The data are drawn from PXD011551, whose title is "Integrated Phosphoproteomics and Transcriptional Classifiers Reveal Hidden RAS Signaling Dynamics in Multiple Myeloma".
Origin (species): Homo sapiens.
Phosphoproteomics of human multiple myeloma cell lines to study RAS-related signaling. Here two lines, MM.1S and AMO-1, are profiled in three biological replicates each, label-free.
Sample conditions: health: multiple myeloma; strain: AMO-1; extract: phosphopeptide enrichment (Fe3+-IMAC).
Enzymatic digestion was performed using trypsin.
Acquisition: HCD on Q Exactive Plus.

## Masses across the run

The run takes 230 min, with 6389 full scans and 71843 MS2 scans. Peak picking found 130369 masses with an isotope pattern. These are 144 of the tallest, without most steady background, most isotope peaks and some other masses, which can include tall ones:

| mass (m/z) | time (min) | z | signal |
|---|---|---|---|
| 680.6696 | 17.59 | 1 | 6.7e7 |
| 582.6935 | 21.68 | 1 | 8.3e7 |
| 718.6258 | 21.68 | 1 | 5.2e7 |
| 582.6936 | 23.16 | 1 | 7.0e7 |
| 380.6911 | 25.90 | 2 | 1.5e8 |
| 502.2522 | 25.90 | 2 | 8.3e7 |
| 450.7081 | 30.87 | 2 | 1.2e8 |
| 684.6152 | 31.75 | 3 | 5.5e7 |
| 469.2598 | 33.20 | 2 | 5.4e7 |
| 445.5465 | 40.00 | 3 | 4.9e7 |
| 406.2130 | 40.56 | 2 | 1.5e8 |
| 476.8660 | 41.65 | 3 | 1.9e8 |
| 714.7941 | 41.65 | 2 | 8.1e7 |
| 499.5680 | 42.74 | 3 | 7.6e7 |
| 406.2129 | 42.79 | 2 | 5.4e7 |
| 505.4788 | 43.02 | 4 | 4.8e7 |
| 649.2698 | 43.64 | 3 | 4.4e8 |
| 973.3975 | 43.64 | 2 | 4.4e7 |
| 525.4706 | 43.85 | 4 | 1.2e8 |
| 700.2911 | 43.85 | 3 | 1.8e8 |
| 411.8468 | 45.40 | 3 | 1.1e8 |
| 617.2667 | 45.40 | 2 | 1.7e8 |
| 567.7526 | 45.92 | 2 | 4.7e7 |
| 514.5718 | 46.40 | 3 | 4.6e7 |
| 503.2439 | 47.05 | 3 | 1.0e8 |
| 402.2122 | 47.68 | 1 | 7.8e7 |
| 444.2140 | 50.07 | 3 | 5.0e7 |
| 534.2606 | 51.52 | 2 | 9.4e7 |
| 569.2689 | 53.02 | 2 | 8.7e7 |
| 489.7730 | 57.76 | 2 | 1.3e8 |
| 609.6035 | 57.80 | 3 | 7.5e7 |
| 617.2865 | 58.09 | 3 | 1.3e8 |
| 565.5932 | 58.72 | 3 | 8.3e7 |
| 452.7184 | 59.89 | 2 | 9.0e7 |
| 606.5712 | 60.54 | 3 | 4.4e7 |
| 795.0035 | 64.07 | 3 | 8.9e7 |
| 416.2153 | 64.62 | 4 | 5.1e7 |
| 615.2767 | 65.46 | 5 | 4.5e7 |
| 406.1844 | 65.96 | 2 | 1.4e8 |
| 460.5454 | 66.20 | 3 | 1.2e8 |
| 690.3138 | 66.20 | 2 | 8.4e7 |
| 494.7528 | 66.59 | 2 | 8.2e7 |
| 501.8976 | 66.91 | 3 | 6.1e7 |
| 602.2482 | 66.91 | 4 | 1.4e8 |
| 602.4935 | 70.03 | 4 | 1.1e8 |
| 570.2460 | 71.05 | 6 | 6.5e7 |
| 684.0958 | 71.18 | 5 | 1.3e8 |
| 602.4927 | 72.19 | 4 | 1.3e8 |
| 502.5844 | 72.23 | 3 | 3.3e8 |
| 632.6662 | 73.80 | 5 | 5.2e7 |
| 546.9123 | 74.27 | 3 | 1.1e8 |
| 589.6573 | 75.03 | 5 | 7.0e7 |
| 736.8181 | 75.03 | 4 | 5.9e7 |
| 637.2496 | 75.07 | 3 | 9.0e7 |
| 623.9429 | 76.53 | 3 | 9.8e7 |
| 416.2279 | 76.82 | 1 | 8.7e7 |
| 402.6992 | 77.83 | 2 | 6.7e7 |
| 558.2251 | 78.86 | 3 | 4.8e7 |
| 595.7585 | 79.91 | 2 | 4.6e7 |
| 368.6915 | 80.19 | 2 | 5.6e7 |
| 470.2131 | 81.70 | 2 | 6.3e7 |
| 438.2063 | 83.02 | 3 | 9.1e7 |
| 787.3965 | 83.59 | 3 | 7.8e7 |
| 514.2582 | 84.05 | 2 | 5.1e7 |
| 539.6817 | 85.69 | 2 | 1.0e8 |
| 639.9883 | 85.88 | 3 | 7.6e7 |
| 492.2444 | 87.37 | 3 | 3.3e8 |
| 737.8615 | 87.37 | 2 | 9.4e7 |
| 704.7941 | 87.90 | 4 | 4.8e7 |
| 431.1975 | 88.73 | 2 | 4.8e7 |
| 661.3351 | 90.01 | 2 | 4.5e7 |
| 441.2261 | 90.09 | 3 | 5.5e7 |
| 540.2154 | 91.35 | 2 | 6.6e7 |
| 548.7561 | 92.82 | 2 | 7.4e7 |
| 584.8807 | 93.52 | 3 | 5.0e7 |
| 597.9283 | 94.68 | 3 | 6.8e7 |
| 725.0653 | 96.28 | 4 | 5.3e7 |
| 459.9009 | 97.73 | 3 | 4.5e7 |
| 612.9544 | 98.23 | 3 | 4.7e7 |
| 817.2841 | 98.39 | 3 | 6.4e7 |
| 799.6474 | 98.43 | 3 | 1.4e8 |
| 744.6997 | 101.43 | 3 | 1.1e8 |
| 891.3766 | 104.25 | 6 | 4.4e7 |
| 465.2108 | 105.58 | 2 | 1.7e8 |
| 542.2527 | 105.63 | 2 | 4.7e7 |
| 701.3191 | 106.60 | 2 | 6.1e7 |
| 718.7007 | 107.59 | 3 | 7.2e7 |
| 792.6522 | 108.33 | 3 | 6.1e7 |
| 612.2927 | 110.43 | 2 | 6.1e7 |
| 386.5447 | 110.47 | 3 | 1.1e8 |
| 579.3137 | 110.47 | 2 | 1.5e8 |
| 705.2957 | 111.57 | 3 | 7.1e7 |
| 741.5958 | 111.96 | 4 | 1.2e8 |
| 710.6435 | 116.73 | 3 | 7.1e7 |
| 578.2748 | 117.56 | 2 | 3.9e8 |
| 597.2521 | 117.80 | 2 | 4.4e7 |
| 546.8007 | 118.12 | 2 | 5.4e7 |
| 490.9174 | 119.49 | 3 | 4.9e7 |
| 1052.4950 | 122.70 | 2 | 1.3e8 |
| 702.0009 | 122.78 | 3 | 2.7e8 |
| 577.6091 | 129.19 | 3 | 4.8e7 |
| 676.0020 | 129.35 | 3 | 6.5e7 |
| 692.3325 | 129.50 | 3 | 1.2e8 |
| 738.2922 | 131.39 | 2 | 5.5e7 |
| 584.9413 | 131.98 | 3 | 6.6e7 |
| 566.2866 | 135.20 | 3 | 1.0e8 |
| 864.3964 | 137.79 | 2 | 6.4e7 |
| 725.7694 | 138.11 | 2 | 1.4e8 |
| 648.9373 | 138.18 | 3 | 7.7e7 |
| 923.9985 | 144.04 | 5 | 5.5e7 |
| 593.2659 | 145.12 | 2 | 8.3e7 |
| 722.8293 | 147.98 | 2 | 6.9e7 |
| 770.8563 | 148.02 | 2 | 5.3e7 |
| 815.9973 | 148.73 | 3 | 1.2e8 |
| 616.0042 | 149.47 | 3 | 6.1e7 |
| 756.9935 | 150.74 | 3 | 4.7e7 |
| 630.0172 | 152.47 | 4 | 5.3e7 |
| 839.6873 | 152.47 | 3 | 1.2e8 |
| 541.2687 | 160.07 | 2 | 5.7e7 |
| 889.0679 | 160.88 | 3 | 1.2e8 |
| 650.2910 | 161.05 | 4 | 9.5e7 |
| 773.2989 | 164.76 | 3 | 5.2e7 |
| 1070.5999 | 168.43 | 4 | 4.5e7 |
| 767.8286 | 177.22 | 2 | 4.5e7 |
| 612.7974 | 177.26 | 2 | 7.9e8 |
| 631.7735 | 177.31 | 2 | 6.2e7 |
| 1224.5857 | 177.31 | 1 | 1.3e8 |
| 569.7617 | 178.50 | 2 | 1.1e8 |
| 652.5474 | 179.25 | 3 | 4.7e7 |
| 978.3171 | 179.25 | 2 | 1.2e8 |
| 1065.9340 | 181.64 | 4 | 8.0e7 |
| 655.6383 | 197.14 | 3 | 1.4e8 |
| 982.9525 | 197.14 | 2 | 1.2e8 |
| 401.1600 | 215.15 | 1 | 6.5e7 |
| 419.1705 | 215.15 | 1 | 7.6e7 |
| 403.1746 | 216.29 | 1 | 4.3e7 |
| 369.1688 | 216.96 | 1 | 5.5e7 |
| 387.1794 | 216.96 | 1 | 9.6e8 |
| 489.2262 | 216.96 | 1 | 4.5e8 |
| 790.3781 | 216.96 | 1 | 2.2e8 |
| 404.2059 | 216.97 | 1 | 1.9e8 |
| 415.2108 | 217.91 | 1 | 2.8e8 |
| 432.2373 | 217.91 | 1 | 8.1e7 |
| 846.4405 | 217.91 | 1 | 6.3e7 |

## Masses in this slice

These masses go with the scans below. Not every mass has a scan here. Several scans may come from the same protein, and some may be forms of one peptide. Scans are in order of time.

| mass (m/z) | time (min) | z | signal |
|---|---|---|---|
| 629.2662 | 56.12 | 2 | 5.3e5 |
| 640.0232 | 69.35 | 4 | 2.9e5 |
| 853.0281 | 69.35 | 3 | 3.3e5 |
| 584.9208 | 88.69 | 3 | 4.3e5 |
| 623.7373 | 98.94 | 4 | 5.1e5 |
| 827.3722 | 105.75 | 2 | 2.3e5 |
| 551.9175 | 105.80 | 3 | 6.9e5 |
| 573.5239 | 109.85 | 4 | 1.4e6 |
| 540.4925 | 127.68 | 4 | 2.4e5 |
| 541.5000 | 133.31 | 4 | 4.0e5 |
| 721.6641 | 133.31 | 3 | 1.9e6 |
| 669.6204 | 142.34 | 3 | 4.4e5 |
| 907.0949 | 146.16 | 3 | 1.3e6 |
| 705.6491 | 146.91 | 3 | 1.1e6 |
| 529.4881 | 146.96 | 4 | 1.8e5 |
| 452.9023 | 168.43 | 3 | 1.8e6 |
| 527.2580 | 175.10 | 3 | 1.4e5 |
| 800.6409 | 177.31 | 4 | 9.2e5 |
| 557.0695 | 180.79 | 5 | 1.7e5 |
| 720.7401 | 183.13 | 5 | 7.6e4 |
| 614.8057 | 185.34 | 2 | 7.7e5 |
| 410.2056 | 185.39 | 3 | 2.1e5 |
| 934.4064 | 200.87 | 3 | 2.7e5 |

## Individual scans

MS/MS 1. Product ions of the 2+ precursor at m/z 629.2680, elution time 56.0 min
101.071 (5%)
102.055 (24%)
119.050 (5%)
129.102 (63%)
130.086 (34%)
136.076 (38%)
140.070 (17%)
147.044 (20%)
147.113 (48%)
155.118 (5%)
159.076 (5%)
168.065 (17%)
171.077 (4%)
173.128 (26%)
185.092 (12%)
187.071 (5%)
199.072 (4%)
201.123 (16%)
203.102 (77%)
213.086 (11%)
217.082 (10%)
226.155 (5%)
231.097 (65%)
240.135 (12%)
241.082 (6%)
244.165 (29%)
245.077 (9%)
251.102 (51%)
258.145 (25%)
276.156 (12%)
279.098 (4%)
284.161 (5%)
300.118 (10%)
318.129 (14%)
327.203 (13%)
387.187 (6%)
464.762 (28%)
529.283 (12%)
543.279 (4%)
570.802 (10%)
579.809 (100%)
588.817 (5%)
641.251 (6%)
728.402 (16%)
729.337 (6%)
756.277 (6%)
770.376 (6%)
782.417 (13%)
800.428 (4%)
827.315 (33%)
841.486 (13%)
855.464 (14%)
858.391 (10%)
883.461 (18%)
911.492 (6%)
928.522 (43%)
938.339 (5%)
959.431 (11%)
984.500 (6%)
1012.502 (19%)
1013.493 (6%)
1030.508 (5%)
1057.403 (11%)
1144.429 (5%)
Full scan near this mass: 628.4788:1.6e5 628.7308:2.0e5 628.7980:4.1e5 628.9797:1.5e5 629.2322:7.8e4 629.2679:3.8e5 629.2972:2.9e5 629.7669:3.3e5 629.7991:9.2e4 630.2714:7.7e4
Peak annotations:
147.113	y1
244.165	y2
641.251	y5
756.277	y6
827.315	y7
1057.403	y9
1144.429	y10
201.123	b2
129.102	y1-H2O
130.086	y1-NH3
226.155	y2-H2O
327.203	y3-H3PO4
543.279	y5-H3PO4
729.337	y7-H3PO4
938.339	y8-H2O
959.431	y9-H3PO4
284.161	b3-H2O
173.128	a2
300.118	int. STE-H2O
318.129	int. STE
102.055	imm(E)
Potential peptides:
1) LSTEADTDT[Phospho]PK	0.90
2) LSTEADT[Phospho]DTPK	0.05
Too few site-determining ions to place the modification firmly.
Protein: Histone-lysine N-methyltransferase SETD2 (SETD2, Q9BYW2)

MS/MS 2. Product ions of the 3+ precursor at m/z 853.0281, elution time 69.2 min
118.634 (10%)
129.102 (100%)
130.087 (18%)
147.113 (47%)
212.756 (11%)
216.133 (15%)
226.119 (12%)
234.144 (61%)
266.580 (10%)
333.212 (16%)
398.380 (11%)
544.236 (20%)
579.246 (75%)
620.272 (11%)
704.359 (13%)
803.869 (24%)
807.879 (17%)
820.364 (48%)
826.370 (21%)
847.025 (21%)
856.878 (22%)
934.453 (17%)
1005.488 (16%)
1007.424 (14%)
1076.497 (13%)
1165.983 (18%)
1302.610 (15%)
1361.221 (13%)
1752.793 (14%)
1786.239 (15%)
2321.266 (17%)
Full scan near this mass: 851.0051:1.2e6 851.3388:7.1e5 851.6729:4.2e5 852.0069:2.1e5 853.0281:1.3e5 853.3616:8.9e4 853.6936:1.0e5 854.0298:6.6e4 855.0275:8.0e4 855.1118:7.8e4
Peak annotations:
147.113	y1
234.144	y2
333.212	y3
704.359	y8
934.453	y10
1005.488	y11
1302.610	y14
856.878	y17++
1007.424	y20++
544.236	b5
129.102	y1-H2O
130.087	y1-NH3
807.879	y17-H3PO4++
226.119	b2-H2O
579.246	b11-H3PO4++
216.133	a2
820.364	parent-H3PO4+++
847.025	parent-H2O+++
Potential peptides:
1) KDQGDGEDSRS[Phospho]PEAATEGGAGEVSK	0.85
2) KDQGDGEDS[Phospho]RSPEAATEGGAGEVSK	0.05
Too few site-determining ions to place the modification firmly.
Protein: Rho GTPase-activating protein 30 (ARHGAP30, Q7Z6I6)

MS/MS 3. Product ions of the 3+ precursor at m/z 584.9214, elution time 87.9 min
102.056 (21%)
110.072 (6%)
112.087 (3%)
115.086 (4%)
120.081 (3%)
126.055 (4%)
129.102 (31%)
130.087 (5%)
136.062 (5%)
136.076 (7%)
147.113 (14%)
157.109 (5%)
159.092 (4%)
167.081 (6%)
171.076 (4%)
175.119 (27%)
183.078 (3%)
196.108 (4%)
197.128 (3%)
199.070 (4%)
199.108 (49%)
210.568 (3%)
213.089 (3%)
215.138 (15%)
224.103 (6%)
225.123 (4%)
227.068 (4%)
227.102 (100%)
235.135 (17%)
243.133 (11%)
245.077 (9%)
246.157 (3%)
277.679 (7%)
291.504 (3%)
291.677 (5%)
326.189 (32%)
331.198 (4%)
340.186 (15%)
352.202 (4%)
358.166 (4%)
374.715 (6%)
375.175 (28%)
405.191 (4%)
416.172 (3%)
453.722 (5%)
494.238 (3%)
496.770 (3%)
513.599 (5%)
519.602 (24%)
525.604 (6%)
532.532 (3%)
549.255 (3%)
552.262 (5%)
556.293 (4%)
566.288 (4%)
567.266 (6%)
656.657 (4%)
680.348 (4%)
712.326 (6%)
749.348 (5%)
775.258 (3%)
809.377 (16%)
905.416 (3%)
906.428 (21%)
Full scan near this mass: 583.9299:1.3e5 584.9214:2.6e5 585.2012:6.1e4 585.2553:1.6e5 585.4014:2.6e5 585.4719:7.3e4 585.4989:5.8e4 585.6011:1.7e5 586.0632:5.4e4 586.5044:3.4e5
Peak annotations:
175.119	y1
712.326	y6
809.377	y7
405.191	y7++
906.428	y8
453.722	y8++
157.109	b2++
235.135	b4-H3PO4++
291.677	b5-H3PO4++
749.348	b6-H3PO4
375.175	b6-H3PO4++
552.262	parent-H3PO4+++
102.056	imm(E)
112.087	imm(R-NH3)
136.076	imm(Y)
Potential peptides:
1) RRSS[Phospho]LS[Phospho]PPSSAYER	0.55
2) RRS[Phospho]SLS[Phospho]PPSSAYER	0.45
Too few site-determining ions to place the modification firmly.
Protein: Histone-lysine N-methyltransferase SETD2 (SETD2, Q9BYW2)

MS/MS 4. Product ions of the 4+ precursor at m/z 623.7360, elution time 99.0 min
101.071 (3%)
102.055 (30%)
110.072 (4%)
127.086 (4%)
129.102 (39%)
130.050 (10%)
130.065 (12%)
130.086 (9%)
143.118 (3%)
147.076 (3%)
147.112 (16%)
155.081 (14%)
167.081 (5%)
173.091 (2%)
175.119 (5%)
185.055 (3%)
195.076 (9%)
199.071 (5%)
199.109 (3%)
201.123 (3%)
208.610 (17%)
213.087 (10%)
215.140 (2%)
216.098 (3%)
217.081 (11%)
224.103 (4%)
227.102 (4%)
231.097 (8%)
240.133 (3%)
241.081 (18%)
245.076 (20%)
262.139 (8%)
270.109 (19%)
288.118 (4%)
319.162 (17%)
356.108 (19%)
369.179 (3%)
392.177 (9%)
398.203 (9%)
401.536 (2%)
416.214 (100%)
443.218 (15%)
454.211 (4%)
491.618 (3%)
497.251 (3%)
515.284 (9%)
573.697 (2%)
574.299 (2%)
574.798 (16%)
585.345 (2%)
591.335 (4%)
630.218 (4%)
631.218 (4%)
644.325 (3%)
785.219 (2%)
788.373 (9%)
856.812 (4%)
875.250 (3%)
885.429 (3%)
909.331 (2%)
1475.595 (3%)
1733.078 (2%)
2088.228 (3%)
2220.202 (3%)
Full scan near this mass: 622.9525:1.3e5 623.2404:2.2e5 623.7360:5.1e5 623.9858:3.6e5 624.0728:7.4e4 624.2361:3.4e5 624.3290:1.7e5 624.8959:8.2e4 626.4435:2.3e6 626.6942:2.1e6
Peak annotations:
147.112	y1
262.139	y2
631.218	b5
129.102	y1-H2O
130.086	y1-NH3
288.118	y5-NH3++
241.081	b2-H2O
102.055	a1
231.097	a2
101.071	imm(Q)
110.072	imm(H)
Potential peptides:
1) EEEENWDQQDGSHFS[Phospho]DQSDK at M+2	0.25
2) EEEENWDQQDGSHFSDQS[Phospho]DK at M+2	0.20
3) EEEENWDQQDGS[Phospho]HFSDQSDK at M+2	0.15
4) another sequence or form	0.40
Too few site-determining ions to place the modification firmly.
Protein: Histone-lysine N-methyltransferase SETD2 (SETD2, Q9BYW2), if the peptide is right

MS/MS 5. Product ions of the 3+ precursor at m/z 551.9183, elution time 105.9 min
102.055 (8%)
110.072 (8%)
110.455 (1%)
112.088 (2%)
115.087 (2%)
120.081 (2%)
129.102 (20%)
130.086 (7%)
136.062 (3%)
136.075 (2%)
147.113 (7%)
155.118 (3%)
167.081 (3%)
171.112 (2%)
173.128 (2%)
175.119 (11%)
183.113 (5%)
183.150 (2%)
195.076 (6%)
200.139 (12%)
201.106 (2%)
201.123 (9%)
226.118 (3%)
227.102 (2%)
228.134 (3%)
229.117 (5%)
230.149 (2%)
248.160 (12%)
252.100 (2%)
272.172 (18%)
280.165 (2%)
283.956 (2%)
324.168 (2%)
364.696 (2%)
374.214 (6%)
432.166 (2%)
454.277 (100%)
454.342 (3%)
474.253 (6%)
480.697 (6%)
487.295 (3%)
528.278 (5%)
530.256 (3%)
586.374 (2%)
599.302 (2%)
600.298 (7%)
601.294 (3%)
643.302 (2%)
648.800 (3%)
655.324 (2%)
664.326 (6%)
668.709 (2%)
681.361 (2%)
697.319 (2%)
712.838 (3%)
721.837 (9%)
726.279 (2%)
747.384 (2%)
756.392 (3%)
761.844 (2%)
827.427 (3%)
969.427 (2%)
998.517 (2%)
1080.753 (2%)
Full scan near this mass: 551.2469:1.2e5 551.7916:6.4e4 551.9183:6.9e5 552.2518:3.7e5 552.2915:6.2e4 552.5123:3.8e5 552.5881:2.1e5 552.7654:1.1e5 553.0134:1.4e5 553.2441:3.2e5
Peak annotations:
147.113	y1
248.160	y2
474.253	y4
229.117	b2
756.392	b6
827.427	b7
129.102	y1-H2O
130.086	y1-NH3
230.149	y2-H2O
600.298	y6-H3PO4
664.326	y12-H3PO4++
721.837	y13-H3PO4++
201.123	a2
528.278	int. IREE
102.055	imm(E)
112.088	imm(R-NH3)
Potential peptides:
1) LDIREEAEGS[Phospho]PETK	0.99
Protein: Rho GTPase-activating protein 30 (ARHGAP30, Q7Z6I6)

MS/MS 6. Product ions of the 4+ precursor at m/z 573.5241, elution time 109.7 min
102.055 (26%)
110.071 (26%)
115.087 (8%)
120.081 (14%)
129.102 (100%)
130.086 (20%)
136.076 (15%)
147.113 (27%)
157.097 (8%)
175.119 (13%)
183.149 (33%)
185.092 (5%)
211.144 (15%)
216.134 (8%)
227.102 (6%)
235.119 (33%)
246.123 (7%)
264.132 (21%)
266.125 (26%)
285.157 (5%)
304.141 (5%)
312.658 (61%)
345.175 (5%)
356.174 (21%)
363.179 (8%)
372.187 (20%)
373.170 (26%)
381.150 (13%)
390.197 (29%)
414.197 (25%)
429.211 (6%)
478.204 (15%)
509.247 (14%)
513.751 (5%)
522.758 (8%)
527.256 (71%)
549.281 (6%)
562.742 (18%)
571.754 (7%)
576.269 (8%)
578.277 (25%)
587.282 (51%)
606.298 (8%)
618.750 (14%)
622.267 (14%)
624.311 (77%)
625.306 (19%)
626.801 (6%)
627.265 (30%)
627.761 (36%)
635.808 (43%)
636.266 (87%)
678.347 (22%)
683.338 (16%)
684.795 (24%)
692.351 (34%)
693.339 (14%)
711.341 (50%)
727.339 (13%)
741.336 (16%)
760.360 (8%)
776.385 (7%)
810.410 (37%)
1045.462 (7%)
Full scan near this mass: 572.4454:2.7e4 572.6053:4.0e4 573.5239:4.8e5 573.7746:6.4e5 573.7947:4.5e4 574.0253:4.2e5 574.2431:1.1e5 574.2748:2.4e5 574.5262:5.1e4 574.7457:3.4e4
Peak annotations:
147.113	y1
390.197	y3
527.256	y4
264.132	y4++
624.311	y5
312.658	y5++
711.341	y6
356.174	y6++
810.410	y7
216.134	b2
345.175	b3
636.266	b10++
684.795	b11++
741.336	b12++
129.102	y1-H2O
130.086	y1-NH3
372.187	y3-H2O
373.170	y3-NH3
509.247	y4-H2O
606.298	y5-H2O
304.141	y5-NH3++
414.197	b4-H3PO4
522.758	b9-H3PO4++
562.742	b9-H2O++
587.282	b10-H3PO4++
627.265	b10-H2O++
627.761	b10-NH3++
635.808	b11-H3PO4++
692.351	b12-H3PO4++
157.097	int. SP-CO
183.149	int. PL-CO
185.092	int. SP
211.144	int. PL
227.102	int. EP
235.119	int. PH
266.125	int. HQ
363.179	int. PHQ
381.150	int. HQD
478.204	int. PHQD
760.360	int. PFRETE
102.055	imm(E)
110.071	imm(H)
120.081	imm(F)
Potential peptides:
1) KSES[Phospho]PFRETEPLVSPHQDK	0.95
Protein: Histone-lysine N-methyltransferase SETD2 (SETD2, Q9BYW2)

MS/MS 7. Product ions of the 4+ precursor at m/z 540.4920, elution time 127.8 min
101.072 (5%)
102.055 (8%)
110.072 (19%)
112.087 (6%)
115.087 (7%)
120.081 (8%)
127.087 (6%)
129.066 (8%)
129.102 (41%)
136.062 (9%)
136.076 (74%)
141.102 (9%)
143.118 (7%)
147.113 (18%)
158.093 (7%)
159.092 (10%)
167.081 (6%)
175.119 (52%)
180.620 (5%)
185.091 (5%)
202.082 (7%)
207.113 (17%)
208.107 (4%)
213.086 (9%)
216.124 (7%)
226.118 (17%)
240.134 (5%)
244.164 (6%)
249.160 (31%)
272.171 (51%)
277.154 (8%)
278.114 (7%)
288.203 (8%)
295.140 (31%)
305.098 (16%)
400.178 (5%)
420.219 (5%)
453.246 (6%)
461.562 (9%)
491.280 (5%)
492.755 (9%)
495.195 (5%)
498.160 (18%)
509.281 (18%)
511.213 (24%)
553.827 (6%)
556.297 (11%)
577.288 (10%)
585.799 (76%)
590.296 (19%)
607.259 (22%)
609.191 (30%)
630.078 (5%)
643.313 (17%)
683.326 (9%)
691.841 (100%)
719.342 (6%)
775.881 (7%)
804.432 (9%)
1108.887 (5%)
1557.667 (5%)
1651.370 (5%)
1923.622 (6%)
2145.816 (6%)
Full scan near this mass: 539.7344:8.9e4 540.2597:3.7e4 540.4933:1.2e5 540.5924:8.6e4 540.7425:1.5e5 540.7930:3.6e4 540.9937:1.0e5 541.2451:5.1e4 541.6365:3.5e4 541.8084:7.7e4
Peak annotations:
175.119	y1
556.297	y4
492.755	y8++
585.799	y9++
643.313	y10++
691.841	y11++
461.562	y11+++
775.881	y13++
609.191	b5
158.093	y1-NH3
577.288	y9-NH3++
683.326	y11-NH3++
511.213	b5-H3PO4
101.072	imm(Q)
102.055	imm(E)
110.072	imm(H)
112.087	imm(R-NH3)
120.081	imm(F)
159.092	imm(W)
Potential peptides:
1) SES[Phospho]PQPAPDWGSQRPFHR	0.65
2) S[Phospho]ESPQPAPDWGSQRPFHR	0.25
Too few site-determining ions to place the modification firmly.
Protein: HCLS1-associated protein X-1 (HAX1, O00165)

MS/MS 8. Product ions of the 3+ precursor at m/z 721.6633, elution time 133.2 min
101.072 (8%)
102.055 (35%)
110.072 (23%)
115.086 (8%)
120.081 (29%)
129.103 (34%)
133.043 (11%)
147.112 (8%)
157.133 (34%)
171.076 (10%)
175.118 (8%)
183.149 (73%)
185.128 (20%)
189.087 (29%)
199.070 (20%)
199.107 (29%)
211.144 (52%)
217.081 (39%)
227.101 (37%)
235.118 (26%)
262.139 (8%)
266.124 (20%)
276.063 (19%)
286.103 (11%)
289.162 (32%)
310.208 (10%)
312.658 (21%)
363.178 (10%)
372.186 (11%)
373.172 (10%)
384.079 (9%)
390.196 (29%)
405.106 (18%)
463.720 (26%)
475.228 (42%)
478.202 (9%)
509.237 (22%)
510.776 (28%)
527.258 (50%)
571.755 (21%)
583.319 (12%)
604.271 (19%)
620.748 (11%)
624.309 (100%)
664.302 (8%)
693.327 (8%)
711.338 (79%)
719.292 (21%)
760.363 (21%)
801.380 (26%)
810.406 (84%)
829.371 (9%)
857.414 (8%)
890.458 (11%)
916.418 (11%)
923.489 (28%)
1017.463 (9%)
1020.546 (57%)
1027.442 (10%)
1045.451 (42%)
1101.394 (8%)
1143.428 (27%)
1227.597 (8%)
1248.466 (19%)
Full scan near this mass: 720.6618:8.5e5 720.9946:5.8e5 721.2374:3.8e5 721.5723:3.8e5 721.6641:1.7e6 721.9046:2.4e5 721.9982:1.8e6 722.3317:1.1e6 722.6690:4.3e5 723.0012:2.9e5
Against scan 6, this peptide measures about 128.10 Da lighter. The peaks in common include that scan's y1, y3, y4, y5, y5++, y6 and y7. Moved by the same mass, divided by the ion's charge: that scan's b3 to 217.081 (b2 here), b11++ to 620.748 (b10++ here).
Peak annotations:
147.112	y1
262.139	y2
390.196	y3
527.258	y4
624.309	y5
312.658	y5++
711.338	y6
810.406	y7
923.489	y8
1020.546	y9
510.776	y9++
890.458	y15++
217.081	b2
384.079	b3
1143.428	b9
620.748	b10++
129.103	y1-H2O
372.186	y3-H2O
373.172	y3-NH3
509.237	y4-H2O
693.327	y6-H2O
199.070	b2-H2O
286.103	b3-H3PO4
916.418	b8-H3PO4
1045.451	b9-H3PO4
571.755	b10-H3PO4++
189.087	a2
183.149	int. PL-CO
199.107	int. EP-CO
211.144	int. PL
227.101	int. EP
235.118	int. PH
266.124	int. HQ
363.178	int. PHQ
478.202	int. PHQD
760.363	int. PFRETE
101.072	imm(Q)
102.055	imm(E)
110.072	imm(H)
120.081	imm(F)
Potential peptides:
1) SES[Phospho]PFRETEPLVSPHQDK	0.95
Protein: Histone-lysine N-methyltransferase SETD2 (SETD2, Q9BYW2)

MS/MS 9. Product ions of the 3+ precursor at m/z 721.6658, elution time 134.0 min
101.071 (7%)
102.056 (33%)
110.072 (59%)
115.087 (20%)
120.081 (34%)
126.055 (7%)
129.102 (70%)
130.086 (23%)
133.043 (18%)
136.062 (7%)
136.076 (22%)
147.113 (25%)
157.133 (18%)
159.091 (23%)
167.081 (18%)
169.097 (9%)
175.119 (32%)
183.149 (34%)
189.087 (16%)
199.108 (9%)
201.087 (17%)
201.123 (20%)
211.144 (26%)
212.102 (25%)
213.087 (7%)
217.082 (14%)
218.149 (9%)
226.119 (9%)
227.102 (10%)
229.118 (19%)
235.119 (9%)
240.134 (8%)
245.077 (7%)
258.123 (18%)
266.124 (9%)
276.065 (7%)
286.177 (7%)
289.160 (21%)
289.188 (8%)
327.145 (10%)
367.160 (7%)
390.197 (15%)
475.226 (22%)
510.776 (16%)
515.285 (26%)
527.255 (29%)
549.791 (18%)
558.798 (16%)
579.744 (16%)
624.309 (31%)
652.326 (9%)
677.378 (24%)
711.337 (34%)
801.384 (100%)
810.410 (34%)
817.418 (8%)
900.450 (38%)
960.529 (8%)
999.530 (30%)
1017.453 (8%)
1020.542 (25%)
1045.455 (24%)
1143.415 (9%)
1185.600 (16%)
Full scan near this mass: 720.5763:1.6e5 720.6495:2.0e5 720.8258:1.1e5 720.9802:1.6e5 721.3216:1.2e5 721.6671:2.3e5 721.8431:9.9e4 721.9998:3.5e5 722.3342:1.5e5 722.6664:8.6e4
Same precursor as scan 8. The peaks in common include that scan's y1, y3, y4, y5, y6, y7, y9 and y9++.
Peak annotations:
147.113	y1
390.197	y3
527.255	y4
624.309	y5
711.337	y6
810.410	y7
1020.542	y9
510.776	y9++
217.082	b2
129.102	y1-H2O
130.086	y1-NH3
1045.455	b9-H3PO4
189.087	a2
101.071	imm(Q)
102.056	imm(E)
110.072	imm(H)
120.081	imm(F)
Potential peptides:
1) SES[Phospho]PFRETEPLVSPHQDK	0.75
2) SESPFRET[Phospho]EPLVSPHQDK	0.10
3) another sequence or form	0.15
Too few site-determining ions to place the modification firmly.
Protein: Histone-lysine N-methyltransferase SETD2 (SETD2, Q9BYW2)

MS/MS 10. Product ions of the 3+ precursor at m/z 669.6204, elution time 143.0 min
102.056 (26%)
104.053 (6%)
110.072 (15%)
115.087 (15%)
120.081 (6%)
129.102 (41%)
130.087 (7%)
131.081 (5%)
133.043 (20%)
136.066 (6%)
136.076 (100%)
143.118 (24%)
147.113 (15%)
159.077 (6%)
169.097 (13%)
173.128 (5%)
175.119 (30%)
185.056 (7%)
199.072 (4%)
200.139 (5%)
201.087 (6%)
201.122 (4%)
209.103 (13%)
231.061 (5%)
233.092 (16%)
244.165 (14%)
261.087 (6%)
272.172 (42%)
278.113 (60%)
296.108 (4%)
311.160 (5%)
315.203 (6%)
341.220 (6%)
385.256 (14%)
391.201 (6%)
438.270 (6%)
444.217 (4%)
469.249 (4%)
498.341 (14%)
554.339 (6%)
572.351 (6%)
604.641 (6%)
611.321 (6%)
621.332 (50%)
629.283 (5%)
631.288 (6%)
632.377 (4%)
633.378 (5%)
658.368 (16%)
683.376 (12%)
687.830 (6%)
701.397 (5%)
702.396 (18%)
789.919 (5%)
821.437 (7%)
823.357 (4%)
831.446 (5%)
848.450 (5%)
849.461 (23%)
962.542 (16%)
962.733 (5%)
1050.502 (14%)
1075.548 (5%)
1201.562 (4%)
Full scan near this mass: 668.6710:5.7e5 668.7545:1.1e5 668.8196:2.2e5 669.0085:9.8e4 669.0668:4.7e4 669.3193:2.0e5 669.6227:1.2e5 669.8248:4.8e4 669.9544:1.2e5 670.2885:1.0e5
Peak annotations:
175.119	y1
272.172	y2
385.256	y3
498.341	y4
658.368	y5
821.437	y6
1050.502	y9
469.249	b4-H3PO4
629.283	b5-H3PO4
102.056	imm(E)
133.043	imm(C(cam))
136.076	imm(Y)
Potential peptides:
1) RTQT[Phospho]C[Carbamidomethyl]TEGGDYC[Carbamidomethyl]LIPR	0.45
2) RT[Phospho]QTC[Carbamidomethyl]TEGGDYC[Carbamidomethyl]LIPR	0.40
3) RTQTC[Carbamidomethyl]T[Phospho]EGGDYC[Carbamidomethyl]LIPR	0.15
Too few site-determining ions to place the modification firmly.
Protein: Rho GTPase-activating protein 30 (ARHGAP30, Q7Z6I6)

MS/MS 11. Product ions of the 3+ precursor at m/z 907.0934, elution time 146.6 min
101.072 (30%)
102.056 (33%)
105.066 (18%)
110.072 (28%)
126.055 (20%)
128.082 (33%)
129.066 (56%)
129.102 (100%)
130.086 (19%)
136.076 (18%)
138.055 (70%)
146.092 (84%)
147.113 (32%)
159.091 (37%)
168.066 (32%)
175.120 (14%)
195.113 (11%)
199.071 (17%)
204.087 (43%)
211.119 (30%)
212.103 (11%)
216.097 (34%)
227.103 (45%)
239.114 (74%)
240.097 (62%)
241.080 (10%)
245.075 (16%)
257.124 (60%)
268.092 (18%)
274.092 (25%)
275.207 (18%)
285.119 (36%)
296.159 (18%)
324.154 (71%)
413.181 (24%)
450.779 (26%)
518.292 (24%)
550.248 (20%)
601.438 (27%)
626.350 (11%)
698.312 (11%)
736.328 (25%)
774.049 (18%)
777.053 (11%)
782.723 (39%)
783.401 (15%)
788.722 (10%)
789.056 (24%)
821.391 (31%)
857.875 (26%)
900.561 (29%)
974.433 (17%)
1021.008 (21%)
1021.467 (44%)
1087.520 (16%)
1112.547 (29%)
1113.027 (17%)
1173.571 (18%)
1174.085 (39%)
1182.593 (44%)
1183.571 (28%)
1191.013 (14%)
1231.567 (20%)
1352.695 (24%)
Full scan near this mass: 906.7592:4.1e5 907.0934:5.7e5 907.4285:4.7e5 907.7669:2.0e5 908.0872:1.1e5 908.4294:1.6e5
Peak annotations:
147.113	y1
275.207	y2
601.438	y5
900.561	y8
450.779	y8++
1021.467	y18++
1231.567	y22++
821.391	y22+++
257.124	b2
129.102	y1-H2O
130.086	y1-NH3
1021.008	y19-H3PO4++
1182.593	y22-H3PO4++
239.114	b2-H2O
240.097	b2-NH3
974.433	b8-H2O
1087.520	b9-H2O
101.072	a1
324.154	int. PPE
413.181	int. PEW
550.248	int. PPEPE
626.350	int. PSDKVV
698.312	int. PEWIGD
736.328	int. PPEPEW
102.056	imm(E)
159.091	imm(W)
Potential peptides:
1) QQPPEPEWIGDGEST[Phospho]SPSDKVVKK at M+1	0.90
Protein: ATP-binding cassette sub-family F member 1 (ABCF1, Q8NE71)

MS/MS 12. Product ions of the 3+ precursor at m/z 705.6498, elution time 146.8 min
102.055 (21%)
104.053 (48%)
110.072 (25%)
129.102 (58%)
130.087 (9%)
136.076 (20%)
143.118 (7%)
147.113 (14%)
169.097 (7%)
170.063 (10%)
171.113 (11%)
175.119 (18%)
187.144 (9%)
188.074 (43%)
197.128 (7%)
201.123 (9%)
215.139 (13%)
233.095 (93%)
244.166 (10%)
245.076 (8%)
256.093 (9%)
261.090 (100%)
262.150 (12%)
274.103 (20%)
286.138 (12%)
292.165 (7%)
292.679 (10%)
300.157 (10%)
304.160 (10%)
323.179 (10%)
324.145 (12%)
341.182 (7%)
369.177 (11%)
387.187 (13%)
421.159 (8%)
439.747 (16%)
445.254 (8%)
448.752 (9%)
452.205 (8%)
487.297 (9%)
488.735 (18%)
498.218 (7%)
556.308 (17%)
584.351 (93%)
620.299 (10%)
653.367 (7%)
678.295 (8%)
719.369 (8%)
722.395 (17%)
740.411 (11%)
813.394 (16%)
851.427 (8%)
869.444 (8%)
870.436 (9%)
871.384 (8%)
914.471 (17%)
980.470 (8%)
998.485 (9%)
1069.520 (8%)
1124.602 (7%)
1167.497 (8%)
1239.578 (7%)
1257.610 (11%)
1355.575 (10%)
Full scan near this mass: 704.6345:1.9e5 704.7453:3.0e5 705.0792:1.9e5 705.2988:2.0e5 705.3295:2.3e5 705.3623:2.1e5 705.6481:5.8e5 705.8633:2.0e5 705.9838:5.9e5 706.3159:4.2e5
Peak annotations:
175.119	y1
262.150	y2
487.297	y4
584.351	y5
292.679	y5++
1167.497	y10
1355.575	y12
678.295	y12++
871.384	y16++
261.090	b2
653.367	y6-H3PO4
740.411	y7-H3PO4
869.444	y8-H3PO4
998.485	y9-H3PO4
1069.520	y10-H3PO4
1257.610	y12-H3PO4
233.095	a2
143.118	int. IG-CO
171.113	int. IG
187.144	int. TL-CO
197.128	int. TL-H2O
201.123	int. LS
215.139	int. TL
256.093	int. GDT-H2O
274.103	int. GDT
286.138	int. IGD
300.157	int. EIG
387.187	int. IGDT
102.055	imm(E)
104.053	imm(M)
Potential peptides:
1) MEIGDTLSTAEESS[Phospho]PPKSR	0.90
2) MEIGDTLSTAEES[Phospho]SPPKSR	0.05
Too few site-determining ions to place the modification firmly.
Protein: Histone-lysine N-methyltransferase SETD2 (SETD2, Q9BYW2)

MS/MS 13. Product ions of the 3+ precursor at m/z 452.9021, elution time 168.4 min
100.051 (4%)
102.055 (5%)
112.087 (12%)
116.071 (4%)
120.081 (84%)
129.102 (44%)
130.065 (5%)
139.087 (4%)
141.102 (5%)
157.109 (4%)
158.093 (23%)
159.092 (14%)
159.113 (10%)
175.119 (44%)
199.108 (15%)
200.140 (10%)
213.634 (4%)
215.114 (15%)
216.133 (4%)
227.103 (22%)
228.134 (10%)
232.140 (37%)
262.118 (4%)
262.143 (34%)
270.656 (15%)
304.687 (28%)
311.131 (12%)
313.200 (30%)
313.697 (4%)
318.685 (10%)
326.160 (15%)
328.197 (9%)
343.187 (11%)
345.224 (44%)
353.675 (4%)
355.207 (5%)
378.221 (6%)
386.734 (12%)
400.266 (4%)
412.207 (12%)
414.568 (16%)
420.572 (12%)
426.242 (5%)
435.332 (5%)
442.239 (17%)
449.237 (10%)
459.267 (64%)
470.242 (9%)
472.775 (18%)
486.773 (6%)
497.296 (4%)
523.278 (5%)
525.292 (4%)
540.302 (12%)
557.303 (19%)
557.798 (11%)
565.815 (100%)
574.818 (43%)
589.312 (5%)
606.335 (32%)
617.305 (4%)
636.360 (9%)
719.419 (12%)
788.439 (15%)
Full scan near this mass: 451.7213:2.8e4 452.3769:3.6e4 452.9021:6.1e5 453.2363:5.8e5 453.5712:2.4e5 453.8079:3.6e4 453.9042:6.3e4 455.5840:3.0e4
Peak annotations:
175.119	y1
232.140	y2
345.224	y3
459.267	y4
606.335	y5
719.419	y6
158.093	b2++
157.109	y1-H2O
215.114	y2-NH3
328.197	y3-NH3
442.239	y4-NH3
589.312	y5-NH3
788.439	y7-H3PO4
472.775	y8-H3PO4++
565.815	y9-H3PO4++
540.302	b4-H3PO4
270.656	b4-H3PO4++
311.131	b4-NH3++
200.140	int. NL-CO
228.134	int. NL
262.118	int. FN
343.187	int. WR
112.087	imm(R-NH3)
120.081	imm(F)
159.092	imm(W)
Potential peptides:
1) KWRS[Phospho]IFNLGR	0.99
Protein: Rho GTPase-activating protein 30 (ARHGAP30, Q7Z6I6)

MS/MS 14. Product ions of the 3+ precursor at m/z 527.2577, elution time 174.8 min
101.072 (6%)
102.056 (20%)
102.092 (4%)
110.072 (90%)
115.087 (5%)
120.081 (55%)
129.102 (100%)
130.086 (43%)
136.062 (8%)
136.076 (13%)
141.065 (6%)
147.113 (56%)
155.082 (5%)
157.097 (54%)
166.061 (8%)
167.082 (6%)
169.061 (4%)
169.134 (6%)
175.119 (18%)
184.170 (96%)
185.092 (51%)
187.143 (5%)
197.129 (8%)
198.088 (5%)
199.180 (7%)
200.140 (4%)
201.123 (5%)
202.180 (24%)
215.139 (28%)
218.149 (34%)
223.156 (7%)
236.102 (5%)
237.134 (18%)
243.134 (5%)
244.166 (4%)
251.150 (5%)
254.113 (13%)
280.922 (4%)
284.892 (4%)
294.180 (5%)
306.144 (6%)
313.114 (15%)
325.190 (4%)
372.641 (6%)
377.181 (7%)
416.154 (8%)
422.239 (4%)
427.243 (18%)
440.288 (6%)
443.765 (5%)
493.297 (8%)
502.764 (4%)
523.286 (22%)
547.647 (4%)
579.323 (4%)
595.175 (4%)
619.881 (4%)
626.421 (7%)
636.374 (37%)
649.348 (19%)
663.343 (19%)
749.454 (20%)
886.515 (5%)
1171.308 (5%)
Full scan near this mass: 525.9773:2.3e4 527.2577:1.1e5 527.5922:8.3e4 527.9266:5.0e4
Peak annotations:
147.113	y1
218.149	y2
422.239	y4
523.286	y5
636.374	y6
749.454	y7
886.515	y8
443.765	y8++
493.297	y9++
579.323	y11++
185.092	b2
595.175	b6
416.154	b8++
129.102	y1-H2O
130.086	y1-NH3
200.140	y2-H2O
201.123	y2-NH3
649.348	y13-H3PO4++
167.082	b2-H2O
254.113	b3-H3PO4
157.097	a2
187.143	int. LT-CO
197.129	int. LT-H2O
215.139	int. LT
223.156	int. HI-CO
237.134	int. VH
251.150	int. HI
306.144	int. TGF
377.181	int. TGFA
110.072	imm(H)
120.081	imm(F)
Potential peptides:
1) SPS[Phospho]AGDVHILTGFAK	0.95
Protein: Phosphatidylinositide phosphatase SAC2 (INPP5F, Q9Y2H2)

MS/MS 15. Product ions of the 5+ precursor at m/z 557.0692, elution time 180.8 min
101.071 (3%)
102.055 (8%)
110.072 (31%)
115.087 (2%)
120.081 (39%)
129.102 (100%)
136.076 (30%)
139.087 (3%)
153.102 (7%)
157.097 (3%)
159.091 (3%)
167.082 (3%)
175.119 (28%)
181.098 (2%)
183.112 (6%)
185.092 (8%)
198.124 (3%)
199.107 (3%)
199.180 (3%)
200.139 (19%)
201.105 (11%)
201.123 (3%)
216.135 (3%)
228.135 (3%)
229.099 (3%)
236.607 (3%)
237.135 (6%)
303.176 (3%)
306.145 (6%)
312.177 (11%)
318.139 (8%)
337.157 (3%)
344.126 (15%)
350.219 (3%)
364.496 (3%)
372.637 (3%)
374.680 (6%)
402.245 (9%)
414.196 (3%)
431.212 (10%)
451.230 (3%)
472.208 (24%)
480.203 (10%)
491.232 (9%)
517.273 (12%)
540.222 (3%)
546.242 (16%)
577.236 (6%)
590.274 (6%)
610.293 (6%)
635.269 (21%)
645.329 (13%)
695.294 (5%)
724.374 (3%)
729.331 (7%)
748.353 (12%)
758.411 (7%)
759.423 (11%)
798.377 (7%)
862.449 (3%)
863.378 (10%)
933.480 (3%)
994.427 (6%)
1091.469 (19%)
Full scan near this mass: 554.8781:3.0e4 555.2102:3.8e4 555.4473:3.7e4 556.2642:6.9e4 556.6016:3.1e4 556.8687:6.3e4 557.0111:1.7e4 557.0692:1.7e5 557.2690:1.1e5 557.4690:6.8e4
Peak annotations:
175.119	y1
312.177	y2
472.208	y3
236.607	y3++
635.269	y4
318.139	y4++
748.353	y5
374.680	y5++
863.378	y6
994.427	y7
1091.469	y8
546.242	y8++
364.496	y8+++
610.293	y9++
798.377	y13++
216.135	b2
157.097	b3++
480.203	b9++
198.124	b2-H2O
199.107	b2-NH3
431.212	b9-H3PO4++
167.082	int. SP-H2O
185.092	int. SP
200.139	int. AK
201.105	int. PM-CO
229.099	int. PM
237.135	int. VH
306.145	int. TGF
344.126	int. PMD
350.219	int. VHI
110.072	imm(H)
120.081	imm(F)
136.076	imm(Y)
Potential peptides:
1) KSPS[Phospho]AGDVHILTGFAKPMDIYC[Carbamidomethyl]HR at M+1	0.90
2) KS[Phospho]PSAGDVHILTGFAKPMDIYC[Carbamidomethyl]HR at M+1	0.05
Too few site-determining ions to place the modification firmly.
Protein: Phosphatidylinositide phosphatase SAC2 (INPP5F, Q9Y2H2)

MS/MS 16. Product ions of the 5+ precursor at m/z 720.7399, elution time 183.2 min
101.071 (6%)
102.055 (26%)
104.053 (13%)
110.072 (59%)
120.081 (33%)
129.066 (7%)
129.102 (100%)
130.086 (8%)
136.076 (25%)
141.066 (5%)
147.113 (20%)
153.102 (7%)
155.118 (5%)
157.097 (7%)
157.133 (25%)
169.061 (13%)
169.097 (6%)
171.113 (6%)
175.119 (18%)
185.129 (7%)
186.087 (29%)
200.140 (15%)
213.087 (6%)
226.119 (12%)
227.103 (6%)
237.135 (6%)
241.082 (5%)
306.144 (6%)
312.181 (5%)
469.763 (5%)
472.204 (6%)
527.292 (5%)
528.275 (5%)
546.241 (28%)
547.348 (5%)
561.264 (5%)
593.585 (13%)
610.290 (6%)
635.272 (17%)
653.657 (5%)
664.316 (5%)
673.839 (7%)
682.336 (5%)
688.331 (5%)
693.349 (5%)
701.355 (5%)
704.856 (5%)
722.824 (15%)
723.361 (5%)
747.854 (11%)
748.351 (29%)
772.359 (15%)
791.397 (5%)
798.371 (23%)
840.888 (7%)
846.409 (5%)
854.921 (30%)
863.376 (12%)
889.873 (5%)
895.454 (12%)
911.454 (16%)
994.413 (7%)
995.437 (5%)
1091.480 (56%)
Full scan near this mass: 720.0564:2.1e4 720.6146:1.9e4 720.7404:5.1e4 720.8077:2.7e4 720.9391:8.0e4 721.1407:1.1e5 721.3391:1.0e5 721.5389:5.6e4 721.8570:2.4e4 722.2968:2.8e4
Peak annotations:
175.119	y1
312.181	y2
472.204	y3
635.272	y4
748.351	y5
863.376	y6
994.413	y7
1091.480	y8
546.241	y8++
610.290	y9++
747.854	y12++
798.371	y13++
854.921	y14++
911.454	y15++
653.657	y16+++
186.087	b2
889.873	b16++
593.585	b16+++
846.409	y14-NH3++
169.061	b2-NH3
722.824	b14-H3PO4++
772.359	b15-H3PO4++
840.888	b16-H3PO4++
129.066	int. AG
200.140	int. AK
237.135	int. VH
306.144	int. TGF
101.071	imm(Q)
102.055	imm(E)
104.053	imm(M)
110.072	imm(H)
120.081	imm(F)
136.076	imm(Y)
Potential peptides:
1) GQES[Phospho]PLKKS[Phospho]PSAGDVHILTGFAKPMDIYC[Carbamidomethyl]HR	0.70
2) GQES[Phospho]PLKKSPS[Phospho]AGDVHILTGFAKPMDIYC[Carbamidomethyl]HR	0.15
3) GQESPLKKS[Phospho]PS[Phospho]AGDVHILTGFAKPMDIYC[Carbamidomethyl]HR	0.10
Too few site-determining ions to place the modification firmly.
Protein: Phosphatidylinositide phosphatase SAC2 (INPP5F, Q9Y2H2)

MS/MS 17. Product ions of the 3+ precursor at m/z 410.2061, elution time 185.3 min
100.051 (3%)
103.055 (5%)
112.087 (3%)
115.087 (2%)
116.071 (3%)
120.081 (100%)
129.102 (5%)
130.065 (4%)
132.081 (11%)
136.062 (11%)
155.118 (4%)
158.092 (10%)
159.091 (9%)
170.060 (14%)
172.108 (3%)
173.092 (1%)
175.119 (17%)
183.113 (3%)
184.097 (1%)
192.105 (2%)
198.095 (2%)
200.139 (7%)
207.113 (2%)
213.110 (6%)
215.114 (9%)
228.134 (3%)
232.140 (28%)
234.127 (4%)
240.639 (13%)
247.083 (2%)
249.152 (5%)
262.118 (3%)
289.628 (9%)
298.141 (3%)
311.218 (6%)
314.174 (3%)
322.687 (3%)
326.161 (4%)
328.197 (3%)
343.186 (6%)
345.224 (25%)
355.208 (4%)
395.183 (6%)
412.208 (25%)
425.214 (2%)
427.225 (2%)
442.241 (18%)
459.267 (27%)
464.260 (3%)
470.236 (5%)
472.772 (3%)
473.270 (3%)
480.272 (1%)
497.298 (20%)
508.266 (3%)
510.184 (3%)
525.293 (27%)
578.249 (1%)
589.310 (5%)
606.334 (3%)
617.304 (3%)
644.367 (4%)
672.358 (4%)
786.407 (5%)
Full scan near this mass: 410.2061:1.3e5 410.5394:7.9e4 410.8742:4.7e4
Against scan 13, the neutral mass is about 128.09 Da lighter. Shared peaks include that scan's y1, y2, y3, y4 and y5.
Peak annotations:
175.119	y1
232.140	y2
345.224	y3
459.267	y4
606.334	y5
343.186	b2
510.184	b3
158.092	y1-NH3
215.114	y2-NH3
328.197	y3-NH3
442.241	y4-NH3
589.310	y5-NH3
472.772	y8-H3PO4++
326.161	b2-NH3
412.208	b3-H3PO4
247.083	b3-NH3++
525.293	b4-H3PO4
672.358	b5-H3PO4
786.407	b6-H3PO4
200.139	int. NL-CO
228.134	int. NL
262.118	int. FN
112.087	imm(R-NH3)
120.081	imm(F)
159.091	imm(W)
Potential peptides:
1) WRS[Phospho]IFNLGR	0.99
Protein: Rho GTPase-activating protein 30 (ARHGAP30, Q7Z6I6)

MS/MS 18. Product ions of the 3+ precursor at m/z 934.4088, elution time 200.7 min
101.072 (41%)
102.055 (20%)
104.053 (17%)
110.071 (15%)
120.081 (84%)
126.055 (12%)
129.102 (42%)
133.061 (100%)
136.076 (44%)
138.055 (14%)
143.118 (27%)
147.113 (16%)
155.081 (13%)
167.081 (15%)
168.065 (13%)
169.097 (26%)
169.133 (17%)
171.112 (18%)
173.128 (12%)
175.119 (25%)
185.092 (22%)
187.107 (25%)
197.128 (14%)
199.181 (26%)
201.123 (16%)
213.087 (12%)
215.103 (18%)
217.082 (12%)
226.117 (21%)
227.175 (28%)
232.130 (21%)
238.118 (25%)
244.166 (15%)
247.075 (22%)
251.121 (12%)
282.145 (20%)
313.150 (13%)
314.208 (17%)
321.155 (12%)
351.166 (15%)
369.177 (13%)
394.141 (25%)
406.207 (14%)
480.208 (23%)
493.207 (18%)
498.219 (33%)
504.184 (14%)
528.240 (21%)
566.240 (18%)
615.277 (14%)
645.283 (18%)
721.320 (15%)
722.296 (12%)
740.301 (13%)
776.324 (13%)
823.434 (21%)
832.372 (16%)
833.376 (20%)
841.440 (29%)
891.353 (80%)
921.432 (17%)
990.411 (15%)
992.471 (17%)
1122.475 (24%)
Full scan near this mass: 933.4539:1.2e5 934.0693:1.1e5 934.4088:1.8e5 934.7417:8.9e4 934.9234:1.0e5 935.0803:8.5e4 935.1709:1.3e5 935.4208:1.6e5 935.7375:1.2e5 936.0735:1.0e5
Peak annotations:
147.113	y1
493.207	y4
721.320	y6
921.432	y8
992.471	y9
129.102	y1-H2O
201.123	y2-NH3
101.072	a2
102.055	imm(E)
136.076	imm(Y)
Potential peptides:
1) AGGYYLEEDTLSEGS[Phospho]GVASLEVDC[Carbamidomethyl]AK at M+1	0.20
2) AGGYYLEEDTLS[Phospho]EGSGVASLEVDC[Carbamidomethyl]AK at M+1	0.15
3) AGGY[Phospho]YLEEDTLSEGSGVASLEVDC[Carbamidomethyl]AK at M+1	0.10
4) AGGYY[Phospho]LEEDTLSEGSGVASLEVDC[Carbamidomethyl]AK at M+1	0.05
5) another sequence or form	0.50
Too few site-determining ions to place the modification firmly.
Protein: Rho GTPase-activating protein 30 (ARHGAP30, Q7Z6I6), if the peptide is right

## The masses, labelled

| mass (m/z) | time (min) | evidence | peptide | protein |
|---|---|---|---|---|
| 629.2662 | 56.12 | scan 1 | LSTEADTDT[Phospho]PK (site uncertain) | SETD2 |
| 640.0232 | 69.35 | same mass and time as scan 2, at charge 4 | KDQGDGEDSRS[Phospho]PEAATEGGAGEVSK (site uncertain) | ARHGAP30 |
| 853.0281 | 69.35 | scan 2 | KDQGDGEDSRS[Phospho]PEAATEGGAGEVSK (site uncertain) | ARHGAP30 |
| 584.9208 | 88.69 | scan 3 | RRSS[Phospho]LS[Phospho]PPSSAYER (site uncertain) | SETD2 |
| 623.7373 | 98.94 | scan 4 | EEEENWDQQDGSHFS[Phospho]DQSDK at M+2 (only a guess) | SETD2, if the peptide is right |
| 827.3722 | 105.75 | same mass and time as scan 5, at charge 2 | LDIREEAEGS[Phospho]PETK | ARHGAP30 |
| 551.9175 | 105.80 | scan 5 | LDIREEAEGS[Phospho]PETK | ARHGAP30 |
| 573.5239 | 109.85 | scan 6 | KSES[Phospho]PFRETEPLVSPHQDK | SETD2 |
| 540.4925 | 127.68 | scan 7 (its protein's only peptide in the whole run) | SES[Phospho]PQPAPDWGSQRPFHR (site uncertain) | HAX1 (rests on one peptide) |
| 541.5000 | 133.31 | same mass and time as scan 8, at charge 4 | SES[Phospho]PFRETEPLVSPHQDK | SETD2 |
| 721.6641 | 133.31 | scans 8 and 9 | SES[Phospho]PFRETEPLVSPHQDK | SETD2 |
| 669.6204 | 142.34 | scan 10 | RTQT[Phospho]C[Carbamidomethyl]TEGGDYC[Carbamidomethyl]LIPR (site uncertain) | ARHGAP30 |
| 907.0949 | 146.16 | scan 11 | QQPPEPEWIGDGEST[Phospho]SPSDKVVKK at M+1 | ABCF1 |
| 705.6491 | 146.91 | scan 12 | MEIGDTLSTAEESS[Phospho]PPKSR (site uncertain) | SETD2 |
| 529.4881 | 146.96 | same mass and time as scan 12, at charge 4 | MEIGDTLSTAEESS[Phospho]PPKSR (site uncertain) | SETD2 |
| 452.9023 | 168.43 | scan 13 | KWRS[Phospho]IFNLGR | ARHGAP30 |
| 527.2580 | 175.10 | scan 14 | SPS[Phospho]AGDVHILTGFAK | INPP5F |
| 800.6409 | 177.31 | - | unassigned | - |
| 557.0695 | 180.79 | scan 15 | KSPS[Phospho]AGDVHILTGFAKPMDIYC[Carbamidomethyl]HR at M+1 (site uncertain) | INPP5F |
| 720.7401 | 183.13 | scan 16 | GQES[Phospho]PLKKS[Phospho]PSAGDVHILTGFAKPMDIYC[Carbamidomethyl]HR (site uncertain) | INPP5F |
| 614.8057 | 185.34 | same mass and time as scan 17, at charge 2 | WRS[Phospho]IFNLGR | ARHGAP30 |
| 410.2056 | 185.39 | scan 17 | WRS[Phospho]IFNLGR | ARHGAP30 |
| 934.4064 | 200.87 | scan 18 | AGGYYLEEDTLSEGS[Phospho]GVASLEVDC[Carbamidomethyl]AK at M+1 (only a guess) | ARHGAP30, if the peptide is right |

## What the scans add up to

- Scans 1, 3, 6, 8, 9 and 12: 5 peptides of Histone-lysine N-methyltransferase SETD2 (SETD2, Q9BYW2). These scans cover residues 118-136, 741-759, 1864-1874 and 2077-2090 of its 2564 residues. Scan 4 may belong here too.
- Scans 2, 5, 10, 13 and 17: 5 peptides of Rho GTPase-activating protein 30 (ARHGAP30, Q7Z6I6). These scans cover residues 288-297, 669-682, 812-836 and 1017-1032 of its 1101 residues. Scan 18 may belong here too.
- Scans 14, 15 and 16: 3 peptides of Phosphatidylinositide phosphatase SAC2 (INPP5F, Q9Y2H2). These scans cover residues 932-962 of its 1132 residues.